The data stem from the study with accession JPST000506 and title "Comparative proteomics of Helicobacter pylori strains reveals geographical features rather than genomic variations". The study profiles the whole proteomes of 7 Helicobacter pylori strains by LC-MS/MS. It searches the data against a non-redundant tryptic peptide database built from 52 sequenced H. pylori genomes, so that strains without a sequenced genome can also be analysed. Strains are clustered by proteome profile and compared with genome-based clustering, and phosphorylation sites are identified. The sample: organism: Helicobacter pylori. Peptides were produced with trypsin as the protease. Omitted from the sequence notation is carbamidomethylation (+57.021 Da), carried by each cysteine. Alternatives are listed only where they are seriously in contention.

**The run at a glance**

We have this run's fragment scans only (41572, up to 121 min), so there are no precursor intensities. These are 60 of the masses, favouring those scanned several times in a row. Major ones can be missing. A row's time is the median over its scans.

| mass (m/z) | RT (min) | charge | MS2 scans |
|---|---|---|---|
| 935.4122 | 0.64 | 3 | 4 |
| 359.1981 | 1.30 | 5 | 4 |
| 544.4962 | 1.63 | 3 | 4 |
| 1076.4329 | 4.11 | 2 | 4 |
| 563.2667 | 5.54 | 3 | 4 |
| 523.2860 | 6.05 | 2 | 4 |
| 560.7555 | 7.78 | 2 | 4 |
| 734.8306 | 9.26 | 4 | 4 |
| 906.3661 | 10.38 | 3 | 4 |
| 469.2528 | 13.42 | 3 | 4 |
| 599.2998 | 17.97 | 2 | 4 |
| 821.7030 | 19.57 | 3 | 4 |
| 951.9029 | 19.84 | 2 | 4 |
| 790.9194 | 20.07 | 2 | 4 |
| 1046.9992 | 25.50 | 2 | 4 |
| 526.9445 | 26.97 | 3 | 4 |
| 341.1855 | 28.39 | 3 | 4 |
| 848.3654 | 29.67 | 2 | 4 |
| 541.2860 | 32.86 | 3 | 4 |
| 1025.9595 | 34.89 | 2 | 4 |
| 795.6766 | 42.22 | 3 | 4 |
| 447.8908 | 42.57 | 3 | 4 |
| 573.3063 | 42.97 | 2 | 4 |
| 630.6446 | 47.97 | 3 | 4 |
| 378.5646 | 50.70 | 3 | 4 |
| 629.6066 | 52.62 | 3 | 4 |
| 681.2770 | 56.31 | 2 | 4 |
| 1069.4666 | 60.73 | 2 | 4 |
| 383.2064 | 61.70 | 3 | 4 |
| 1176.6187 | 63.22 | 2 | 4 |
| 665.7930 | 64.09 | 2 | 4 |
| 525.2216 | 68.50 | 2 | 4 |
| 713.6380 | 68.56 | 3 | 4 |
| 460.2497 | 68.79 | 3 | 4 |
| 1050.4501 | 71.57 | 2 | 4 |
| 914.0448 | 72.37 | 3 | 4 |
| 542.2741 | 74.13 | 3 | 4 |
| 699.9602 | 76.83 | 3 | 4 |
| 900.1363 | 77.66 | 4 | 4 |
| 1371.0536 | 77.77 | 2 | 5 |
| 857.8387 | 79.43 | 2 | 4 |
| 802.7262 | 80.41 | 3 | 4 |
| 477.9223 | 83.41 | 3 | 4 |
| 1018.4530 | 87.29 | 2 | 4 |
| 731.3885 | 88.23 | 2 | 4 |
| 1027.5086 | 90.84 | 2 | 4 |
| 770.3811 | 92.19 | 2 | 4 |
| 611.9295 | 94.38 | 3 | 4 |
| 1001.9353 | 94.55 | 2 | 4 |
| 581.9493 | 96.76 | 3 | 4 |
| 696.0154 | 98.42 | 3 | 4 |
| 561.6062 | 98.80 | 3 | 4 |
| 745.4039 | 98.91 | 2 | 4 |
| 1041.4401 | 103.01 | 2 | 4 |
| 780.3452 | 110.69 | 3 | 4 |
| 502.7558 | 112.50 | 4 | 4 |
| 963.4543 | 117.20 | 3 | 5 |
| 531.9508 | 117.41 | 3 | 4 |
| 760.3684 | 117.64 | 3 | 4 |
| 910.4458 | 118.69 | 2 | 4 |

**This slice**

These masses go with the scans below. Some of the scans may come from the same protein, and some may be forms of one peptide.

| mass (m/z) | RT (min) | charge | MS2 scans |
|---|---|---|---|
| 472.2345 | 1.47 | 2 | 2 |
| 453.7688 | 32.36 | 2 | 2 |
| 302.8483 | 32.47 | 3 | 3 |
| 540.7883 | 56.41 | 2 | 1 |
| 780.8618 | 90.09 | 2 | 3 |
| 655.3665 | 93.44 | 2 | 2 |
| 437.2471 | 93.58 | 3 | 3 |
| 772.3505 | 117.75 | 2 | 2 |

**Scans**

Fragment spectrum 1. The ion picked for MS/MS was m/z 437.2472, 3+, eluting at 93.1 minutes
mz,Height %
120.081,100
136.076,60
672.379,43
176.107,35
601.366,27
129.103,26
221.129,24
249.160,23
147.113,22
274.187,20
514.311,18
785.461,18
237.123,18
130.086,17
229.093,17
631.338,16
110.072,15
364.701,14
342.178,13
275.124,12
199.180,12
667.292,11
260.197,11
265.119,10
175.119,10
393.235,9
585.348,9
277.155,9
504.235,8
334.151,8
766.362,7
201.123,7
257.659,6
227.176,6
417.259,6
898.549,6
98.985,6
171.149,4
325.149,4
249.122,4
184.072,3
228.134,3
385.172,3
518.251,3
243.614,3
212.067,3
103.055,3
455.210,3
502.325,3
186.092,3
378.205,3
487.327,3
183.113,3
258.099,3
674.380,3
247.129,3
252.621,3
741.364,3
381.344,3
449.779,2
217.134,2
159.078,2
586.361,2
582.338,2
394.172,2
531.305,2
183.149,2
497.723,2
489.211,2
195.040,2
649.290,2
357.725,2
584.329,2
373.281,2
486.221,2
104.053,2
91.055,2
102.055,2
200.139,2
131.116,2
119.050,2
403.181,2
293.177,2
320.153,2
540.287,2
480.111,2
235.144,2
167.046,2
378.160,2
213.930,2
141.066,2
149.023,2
Assignments:
- 175.12: y1
- 417.26: y3
- 514.31: y4
- 257.66: y4 2+
- 585.35: y5
- 293.18: y5 2+
- 672.38: y6
- 785.46: y7
- 393.24: y7 2+
- 898.55: y8
- 449.78: y8 2+
- 531.31: y9 2+
- 249.12: b2
- 394.17: b3-H2O
- 221.13: a2
- 378.21: int. TYL
- 120.08: imm(F)
- 136.08: imm(Y)
Likeliest peptide: FTYLISAPNKR
Probability correct: 99%
Protein: a variant or close relative of Disulfide bond formation protein B (F7218_05750, A0A7K1P163)

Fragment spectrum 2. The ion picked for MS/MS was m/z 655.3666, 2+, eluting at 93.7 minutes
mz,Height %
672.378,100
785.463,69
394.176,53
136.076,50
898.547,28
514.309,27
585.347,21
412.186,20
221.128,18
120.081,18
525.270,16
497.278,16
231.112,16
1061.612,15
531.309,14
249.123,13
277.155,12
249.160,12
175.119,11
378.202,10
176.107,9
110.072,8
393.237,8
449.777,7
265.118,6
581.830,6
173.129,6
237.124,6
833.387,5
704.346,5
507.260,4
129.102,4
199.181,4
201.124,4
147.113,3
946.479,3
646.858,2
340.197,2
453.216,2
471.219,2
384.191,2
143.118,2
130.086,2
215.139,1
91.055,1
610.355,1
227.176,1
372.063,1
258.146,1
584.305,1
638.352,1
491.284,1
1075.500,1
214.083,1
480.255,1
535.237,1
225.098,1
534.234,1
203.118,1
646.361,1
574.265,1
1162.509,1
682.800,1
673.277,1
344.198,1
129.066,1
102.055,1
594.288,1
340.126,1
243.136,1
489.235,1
Same neutral mass as scan 1, at another charge. Recurring here: that scan's y4, y5, y6, y7, y7 2+, y8, y8 2+ and y9 2+.
Assignments:
- 175.12: y1
- 514.31: y4
- 585.35: y5
- 672.38: y6
- 785.46: y7
- 393.24: y7 2+
- 898.55: y8
- 449.78: y8 2+
- 1061.61: y9
- 531.31: y9 2+
- 581.83: y10 2+
- 249.12: b2
- 412.19: b3
- 525.27: b4
- 638.35: b5
- 497.28: y4-NH3
- 231.11: b2-H2O
- 394.18: b3-H2O
- 507.26: b4-H2O
- 221.13: a2
- 384.19: a3
- 646.36: precursor-H2O 2+
- 646.86: precursor-NH3 2+
- 173.13: int. IS-CO
- 199.18: int. LI-CO
- 201.12: int. IS
- 227.18: int. LI
- 237.12: int. TY-CO
- 249.16: int. YL-CO
- 265.12: int. TY
- 277.16: int. YL
- 340.20: int. PNK
- 378.20: int. TYL
- 491.28: int. TYLI
- 120.08: imm(F)
- 136.08: imm(Y)
Likeliest peptide: FTYLISAPNKR
Probability correct: 99%
Protein: a variant or close relative of Disulfide bond formation protein B (F7218_05750, A0A7K1P163)

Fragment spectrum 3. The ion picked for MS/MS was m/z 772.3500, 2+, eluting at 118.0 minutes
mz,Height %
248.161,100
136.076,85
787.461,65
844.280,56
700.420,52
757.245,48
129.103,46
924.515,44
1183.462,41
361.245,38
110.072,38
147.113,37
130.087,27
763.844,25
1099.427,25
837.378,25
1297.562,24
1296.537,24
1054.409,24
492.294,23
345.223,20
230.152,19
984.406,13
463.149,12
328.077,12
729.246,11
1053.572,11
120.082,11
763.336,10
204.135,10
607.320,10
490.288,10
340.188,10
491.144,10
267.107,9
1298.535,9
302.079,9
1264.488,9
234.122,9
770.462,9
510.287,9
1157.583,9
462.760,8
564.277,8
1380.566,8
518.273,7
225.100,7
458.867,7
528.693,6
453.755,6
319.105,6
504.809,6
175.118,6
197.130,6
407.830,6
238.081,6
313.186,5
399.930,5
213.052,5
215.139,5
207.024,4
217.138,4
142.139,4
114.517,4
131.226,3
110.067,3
Assignments:
- 147.11: y1
- 248.16: y2
- 361.25: y3
- 490.29: y4
- 700.42: y6
- 787.46: y7
- 924.52: y8
- 462.76: y8 2+
- 1053.57: y9
- 213.05: b2
- 328.08: b3
- 491.14: b4
- 757.25: b6
- 844.28: b7
- 1054.41: b9
- 1183.46: b10
- 1296.54: b11
- 129.10: y1-H2O
- 130.09: y1-NH3
- 230.15: y2-H2O
- 453.76: y8-H2O 2+
- 518.27: y9-H2O 2+
- 1380.57: b12-NH3
- 463.15: a4
- 729.25: a6
- 763.34: precursor-H2O 2+
- 763.84: precursor-NH3 2+
- 197.13: int. IT-H2O
- 215.14: int. IT
- 225.10: int. HS
- 267.11: int. EH
- 340.19: int. PLE
- 110.07: imm(H)
- 136.08: imm(Y)
Likeliest peptide: DN[Ammonia-loss]DYEHSPLEITK
Probability correct: 70%
Protein: Disulfide bond formation protein B (F7218_05750, A0A7K1P163), if the peptide is right

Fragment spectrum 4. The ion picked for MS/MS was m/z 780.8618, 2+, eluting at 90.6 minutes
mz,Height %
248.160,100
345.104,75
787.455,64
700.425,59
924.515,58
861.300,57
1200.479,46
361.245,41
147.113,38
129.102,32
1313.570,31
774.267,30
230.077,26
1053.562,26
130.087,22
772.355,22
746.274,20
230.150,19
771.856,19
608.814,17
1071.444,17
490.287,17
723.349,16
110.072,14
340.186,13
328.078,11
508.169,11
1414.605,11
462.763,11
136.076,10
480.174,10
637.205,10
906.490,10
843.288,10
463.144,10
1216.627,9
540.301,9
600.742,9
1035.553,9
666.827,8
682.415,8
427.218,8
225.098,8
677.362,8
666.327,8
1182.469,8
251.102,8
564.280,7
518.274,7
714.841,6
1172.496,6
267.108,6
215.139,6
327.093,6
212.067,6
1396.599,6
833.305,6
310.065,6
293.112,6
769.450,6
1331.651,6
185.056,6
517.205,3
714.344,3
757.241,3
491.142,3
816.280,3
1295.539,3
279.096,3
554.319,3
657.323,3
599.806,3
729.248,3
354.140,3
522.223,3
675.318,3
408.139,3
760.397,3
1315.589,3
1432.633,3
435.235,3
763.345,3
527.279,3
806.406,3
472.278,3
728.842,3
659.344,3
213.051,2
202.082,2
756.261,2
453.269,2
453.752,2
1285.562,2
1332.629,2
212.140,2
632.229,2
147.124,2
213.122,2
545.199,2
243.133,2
Assignments:
- 147.11: y1
- 248.16: y2
- 361.25: y3
- 490.29: y4
- 700.43: y6
- 787.46: y7
- 924.52: y8
- 462.76: y8 2+
- 1053.56: y9
- 527.28: y9 2+
- 1216.63: y10
- 608.81: y10 2+
- 1331.65: y11
- 666.33: y11 2+
- 723.35: y12 2+
- 230.08: b2
- 345.10: b3
- 508.17: b4
- 637.21: b5
- 774.27: b6
- 861.30: b7
- 1071.44: b9
- 1200.48: b10
- 600.74: b10 2+
- 1313.57: b11
- 1414.61: b12
- 129.10: y1-H2O
- 130.09: y1-NH3
- 230.15: y2-H2O
- 472.28: y4-H2O
- 682.42: y6-H2O
- 769.45: y7-H2O
- 453.75: y8-H2O 2+
- 1035.55: y9-H2O
- 518.27: y9-H2O 2+
- 599.81: y10-H2O 2+
- 657.32: y11-H2O 2+
- 714.34: y12-H2O 2+
- 714.84: y12-NH3 2+
- 212.07: b2-H2O
- 213.05: b2-NH3
- 327.09: b3-H2O
- 328.08: b3-NH3
- 491.14: b4-NH3
- 756.26: b6-H2O
- 757.24: b6-NH3
- 843.29: b7-H2O
- 1182.47: b10-H2O
- 1396.60: b12-H2O
- 202.08: a2
- 480.17: a4
- 746.27: a6
- 833.31: a7
- 1285.56: a11
- 771.86: precursor-H2O 2+
- 772.36: precursor-NH3 2+
- 215.14: int. IT
- 225.10: int. HS
- 243.13: int. LE
- 251.10: int. DY-CO
- 267.11: int. EH
- 279.10: int. DY
- 293.11: int. YE
- 340.19: int. PLE
- 354.14: int. EHS
- 408.14: int. DYE
- 427.22: int. SPLE
- 435.24: int. HSPL
- 453.27: int. PLEI
- 517.21: int. YEHS
- 545.20: int. DYEH
- 554.32: int. PLEIT
- 110.07: imm(H)
- 136.08: imm(Y)
- 666.83: y11 2+ isotope
Likeliest peptide: DNDYEHSPLEITK
Probability correct: 99%
Protein: Disulfide bond formation protein B (F7218_05750, A0A7K1P163)

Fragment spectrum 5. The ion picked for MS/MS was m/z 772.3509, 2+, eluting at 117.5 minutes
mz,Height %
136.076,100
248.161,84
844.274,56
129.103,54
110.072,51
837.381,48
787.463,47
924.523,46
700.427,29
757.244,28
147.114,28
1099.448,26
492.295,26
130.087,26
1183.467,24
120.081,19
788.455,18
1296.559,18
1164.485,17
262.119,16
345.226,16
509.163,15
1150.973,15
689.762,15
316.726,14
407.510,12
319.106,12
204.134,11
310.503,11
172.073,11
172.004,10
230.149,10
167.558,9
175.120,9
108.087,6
Against scan 4, the neutral mass is about 17.02 Da lighter. The peaks in common include that scan's y1, y2, y6, y7 and y8. Moved by the same mass: that scan's b6 to 757.24, b7 to 844.27, b10 to 1183.47, b11 to 1296.56.
Assignments:
- 147.11: y1
- 248.16: y2
- 700.43: y6
- 787.46: y7
- 924.52: y8
- 757.24: b6
- 844.27: b7
- 1183.47: b10
- 1296.56: b11
- 129.10: y1-H2O
- 130.09: y1-NH3
- 230.15: y2-H2O
- 110.07: imm(H)
- 136.08: imm(Y)
Likeliest peptide: DN[Ammonia-loss]DYEHSPLEITK
Probability correct: 70%
Protein: Disulfide bond formation protein B (F7218_05750, A0A7K1P163), if the peptide is right

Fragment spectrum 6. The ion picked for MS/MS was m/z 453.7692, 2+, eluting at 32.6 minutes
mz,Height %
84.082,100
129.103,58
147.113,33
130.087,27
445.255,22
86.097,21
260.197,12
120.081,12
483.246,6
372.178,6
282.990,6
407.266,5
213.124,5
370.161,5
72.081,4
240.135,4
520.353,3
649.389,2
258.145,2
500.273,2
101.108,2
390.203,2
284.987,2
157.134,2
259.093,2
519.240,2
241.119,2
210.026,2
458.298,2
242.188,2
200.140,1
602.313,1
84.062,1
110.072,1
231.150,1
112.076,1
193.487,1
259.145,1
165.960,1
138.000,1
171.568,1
Assignments:
- 147.11: y1
- 260.20: y2
- 407.27: y3
- 520.35: y4
- 649.39: y5
- 258.15: b2
- 500.27: b4
- 129.10: y1-H2O
- 130.09: y1-NH3
- 242.19: y2-H2O
- 240.14: b2-H2O
- 241.12: b2-NH3
- 370.16: b3-NH3
- 483.25: b4-NH3
- 101.11: a1
- 445.26: precursor-NH3 2+
- 259.09: int. EE
- 372.18: int. EEL
- 390.20: int. ELF
- 84.08: imm(K-NH3)
- 86.10: imm(L/I)
- 120.08: imm(F)
Likeliest peptide: KEELFLK
Probability correct: 99%
Protein: Disulfide bond formation protein B (F7218_05750, A0A7K1P163)

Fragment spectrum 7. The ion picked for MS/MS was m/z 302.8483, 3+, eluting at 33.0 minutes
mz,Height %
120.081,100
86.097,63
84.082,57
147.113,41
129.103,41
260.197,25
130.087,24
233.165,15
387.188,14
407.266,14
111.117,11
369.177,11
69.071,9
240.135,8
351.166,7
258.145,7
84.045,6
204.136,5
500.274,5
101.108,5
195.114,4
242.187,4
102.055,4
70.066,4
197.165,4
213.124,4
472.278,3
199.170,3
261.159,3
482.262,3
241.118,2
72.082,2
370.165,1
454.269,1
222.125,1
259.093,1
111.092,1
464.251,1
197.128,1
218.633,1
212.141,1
Same neutral mass as scan 6, at another charge and at about the same time. The peaks in common include scan 6's b2, b4, y1, y2 and y3.
Assignments:
- 147.11: y1
- 260.20: y2
- 407.27: y3
- 204.14: y3 2+
- 258.15: b2
- 387.19: b3
- 500.27: b4
- 129.10: y1-H2O
- 130.09: y1-NH3
- 242.19: y2-H2O
- 240.14: b2-H2O
- 241.12: b2-NH3
- 369.18: b3-H2O
- 370.17: b3-NH3
- 482.26: b4-H2O
- 101.11: a1
- 472.28: a4
- 233.17: int. LF-CO
- 259.09: int. EE
- 261.16: int. LF
- 84.05: imm(E-H2O)
- 84.08: imm(K-NH3)
- 86.10: imm(L/I)
- 102.06: imm(E)
- 120.08: imm(F)
Likeliest peptide: KEELFLK
Probability correct: 98%
Protein: Disulfide bond formation protein B (F7218_05750, A0A7K1P163)

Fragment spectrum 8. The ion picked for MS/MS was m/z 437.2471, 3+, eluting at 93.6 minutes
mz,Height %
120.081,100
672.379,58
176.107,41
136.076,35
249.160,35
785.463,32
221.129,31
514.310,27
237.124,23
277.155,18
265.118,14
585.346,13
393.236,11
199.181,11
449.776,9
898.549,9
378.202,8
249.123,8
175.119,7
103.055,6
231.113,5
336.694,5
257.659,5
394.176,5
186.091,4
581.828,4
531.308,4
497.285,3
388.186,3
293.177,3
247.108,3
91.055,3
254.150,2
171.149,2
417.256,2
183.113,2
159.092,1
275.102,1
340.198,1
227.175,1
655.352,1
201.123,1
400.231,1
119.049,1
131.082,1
Same precursor as scan 1. Shared peaks include that scan's y5, y5 2+, y6, y7, y7 2+, y8, y8 2+ and y9 2+.
Assignments:
- 175.12: y1
- 417.26: y3
- 514.31: y4
- 257.66: y4 2+
- 585.35: y5
- 293.18: y5 2+
- 672.38: y6
- 336.69: y6 2+
- 785.46: y7
- 393.24: y7 2+
- 898.55: y8
- 449.78: y8 2+
- 531.31: y9 2+
- 581.83: y10 2+
- 249.12: b2
- 400.23: y3-NH3
- 497.29: y4-NH3
- 655.35: y6-NH3
- 231.11: b2-H2O
- 394.18: b3-H2O
- 221.13: a2
- 183.11: int. IS-H2O
- 199.18: int. LI-CO
- 201.12: int. IS
- 227.18: int. LI
- 237.12: int. TY-CO
- 247.11: int. TY-H2O
- 249.16: int. YL-CO
- 265.12: int. TY
- 277.16: int. YL
- 340.20: int. PNK
- 378.20: int. TYL
- 120.08: imm(F)
- 136.08: imm(Y)
Likeliest peptide: FTYLISAPNKR
Probability correct: 99%
Protein: a variant or close relative of Disulfide bond formation protein B (F7218_05750, A0A7K1P163)

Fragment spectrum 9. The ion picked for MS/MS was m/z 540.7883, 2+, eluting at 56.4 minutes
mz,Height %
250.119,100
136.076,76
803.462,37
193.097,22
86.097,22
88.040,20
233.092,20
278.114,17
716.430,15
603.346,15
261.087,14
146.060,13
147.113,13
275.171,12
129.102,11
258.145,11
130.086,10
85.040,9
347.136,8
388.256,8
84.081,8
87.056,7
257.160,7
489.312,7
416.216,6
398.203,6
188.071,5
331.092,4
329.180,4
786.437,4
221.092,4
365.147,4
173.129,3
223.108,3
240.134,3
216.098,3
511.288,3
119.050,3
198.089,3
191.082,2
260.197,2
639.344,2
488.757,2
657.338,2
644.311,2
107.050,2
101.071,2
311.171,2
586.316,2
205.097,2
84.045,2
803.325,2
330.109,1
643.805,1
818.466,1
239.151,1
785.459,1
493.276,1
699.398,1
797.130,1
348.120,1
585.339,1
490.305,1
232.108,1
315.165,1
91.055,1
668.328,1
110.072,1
Assignments:
- 147.11: y1
- 275.17: y2
- 388.26: y3
- 603.35: y5
- 716.43: y6
- 803.46: y7
- 278.11: b2
- 365.15: b3
- 129.10: y1-H2O
- 130.09: y1-NH3
- 257.16: y2-H2O
- 258.15: y2-NH3
- 585.34: y5-H2O
- 586.32: y5-NH3
- 699.40: y6-NH3
- 785.46: y7-H2O
- 786.44: y7-NH3
- 261.09: b2-NH3
- 347.14: b3-H2O
- 348.12: b3-NH3
- 87.06: a1
- 250.12: a2
- 198.09: int. NT-H2O
- 216.10: int. NT
- 311.17: int. LNT-H2O
- 315.17: int. SLN
- 329.18: int. LNT
- 416.22: int. SLNT
- 84.05: imm(Q-NH3)
- 84.08: imm(K-NH3)
- 86.10: imm(L/I)
- 101.07: imm(Q)
- 136.08: imm(Y)
Likeliest peptide: NYSLNTLQK
Probability correct: 99%
Protein: Disulfide bond formation protein B (F7218_05750, A0A7K1P163)

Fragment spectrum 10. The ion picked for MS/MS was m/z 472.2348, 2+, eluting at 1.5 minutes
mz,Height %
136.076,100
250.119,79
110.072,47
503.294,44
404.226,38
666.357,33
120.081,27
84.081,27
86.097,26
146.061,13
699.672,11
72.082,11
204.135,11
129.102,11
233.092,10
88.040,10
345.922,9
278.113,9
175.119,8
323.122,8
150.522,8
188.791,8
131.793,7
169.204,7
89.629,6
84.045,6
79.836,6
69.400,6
Assignments:
- 175.12: y1
- 404.23: y4
- 503.29: y5
- 666.36: y6
- 278.11: b2
- 250.12: a2
- 72.08: imm(V)
- 136.08: imm(Y)
Likeliest peptide: NYYVSAAR
Probability correct: 99%
Protein: Disulfide bond formation protein B (F7218_05750, A0A7K1P163)

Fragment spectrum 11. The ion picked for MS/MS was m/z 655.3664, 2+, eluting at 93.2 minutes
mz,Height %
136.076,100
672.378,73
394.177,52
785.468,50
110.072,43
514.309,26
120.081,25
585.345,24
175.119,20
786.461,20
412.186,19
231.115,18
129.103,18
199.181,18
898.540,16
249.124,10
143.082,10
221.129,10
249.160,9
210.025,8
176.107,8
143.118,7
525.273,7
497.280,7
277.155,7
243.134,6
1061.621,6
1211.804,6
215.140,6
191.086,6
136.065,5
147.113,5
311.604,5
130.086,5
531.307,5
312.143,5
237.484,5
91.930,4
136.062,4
The same precursor as scan 2. The peaks in common include that scan's y1, y4, y5, y6, y7, y8, y9 and y9 2+.
Assignments:
- 175.12: y1
- 514.31: y4
- 585.35: y5
- 672.38: y6
- 785.47: y7
- 898.54: y8
- 1061.62: y9
- 531.31: y9 2+
- 249.12: b2
- 412.19: b3
- 525.27: b4
- 497.28: y4-NH3
- 231.12: b2-H2O
- 394.18: b3-H2O
- 221.13: a2
- 249.16: int. YL-CO
- 277.16: int. YL
- 120.08: imm(F)
- 136.08: imm(Y)
Likeliest peptide: FTYLISAPNKR
Probability correct: 99%
Protein: a variant or close relative of Disulfide bond formation protein B (F7218_05750, A0A7K1P163)

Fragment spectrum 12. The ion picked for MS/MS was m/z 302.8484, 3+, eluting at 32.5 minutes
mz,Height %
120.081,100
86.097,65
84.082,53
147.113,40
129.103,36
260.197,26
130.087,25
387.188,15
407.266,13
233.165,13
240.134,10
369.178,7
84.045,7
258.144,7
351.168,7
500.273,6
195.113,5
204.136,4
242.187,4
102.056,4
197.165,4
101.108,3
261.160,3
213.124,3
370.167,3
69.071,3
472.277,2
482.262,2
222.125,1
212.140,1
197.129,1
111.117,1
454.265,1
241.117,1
The same precursor as scan 7. The peaks in common include scan 7's b2, b3, b4, y1, y2, y3 and y3 2+.
Assignments:
- 147.11: y1
- 260.20: y2
- 407.27: y3
- 204.14: y3 2+
- 258.14: b2
- 387.19: b3
- 500.27: b4
- 129.10: y1-H2O
- 130.09: y1-NH3
- 242.19: y2-H2O
- 240.13: b2-H2O
- 241.12: b2-NH3
- 369.18: b3-H2O
- 482.26: b4-H2O
- 101.11: a1
- 472.28: a4
- 233.17: int. LF-CO
- 261.16: int. LF
- 84.05: imm(E-H2O)
- 84.08: imm(K-NH3)
- 86.10: imm(L/I)
- 102.06: imm(E)
- 120.08: imm(F)
Likeliest peptide: KEELFLK
Probability correct: 99%
Protein: Disulfide bond formation protein B (F7218_05750, A0A7K1P163)

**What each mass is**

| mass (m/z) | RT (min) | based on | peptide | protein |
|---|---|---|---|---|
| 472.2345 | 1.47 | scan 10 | NYYVSAAR | Disulfide bond formation protein B (A0A7K1P163) |
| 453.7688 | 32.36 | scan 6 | KEELFLK | Disulfide bond formation protein B (A0A7K1P163) |
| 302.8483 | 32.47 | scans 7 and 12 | KEELFLK | Disulfide bond formation protein B (A0A7K1P163) |
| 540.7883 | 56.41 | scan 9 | NYSLNTLQK | Disulfide bond formation protein B (A0A7K1P163) |
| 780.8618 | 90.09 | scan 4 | DNDYEHSPLEITK | Disulfide bond formation protein B (A0A7K1P163) |
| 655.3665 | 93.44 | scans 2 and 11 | FTYLISAPNKR | a variant or close relative of Disulfide bond formation protein B (A0A7K1P163) |
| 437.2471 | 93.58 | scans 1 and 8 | FTYLISAPNKR | a variant or close relative of Disulfide bond formation protein B (A0A7K1P163) |
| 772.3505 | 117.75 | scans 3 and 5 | DN[Ammonia-loss]DYEHSPLEITK (uncertain) | Disulfide bond formation protein B (A0A7K1P163), if the peptide is right |

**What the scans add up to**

- Scans 1, 2, 4, 6, 7, 8, 9, 10, 11 and 12: 5 peptides of Disulfide bond formation protein B (F7218_05750, A0A7K1P163) or of its close relatives. Scans 3 and 5 may belong here too.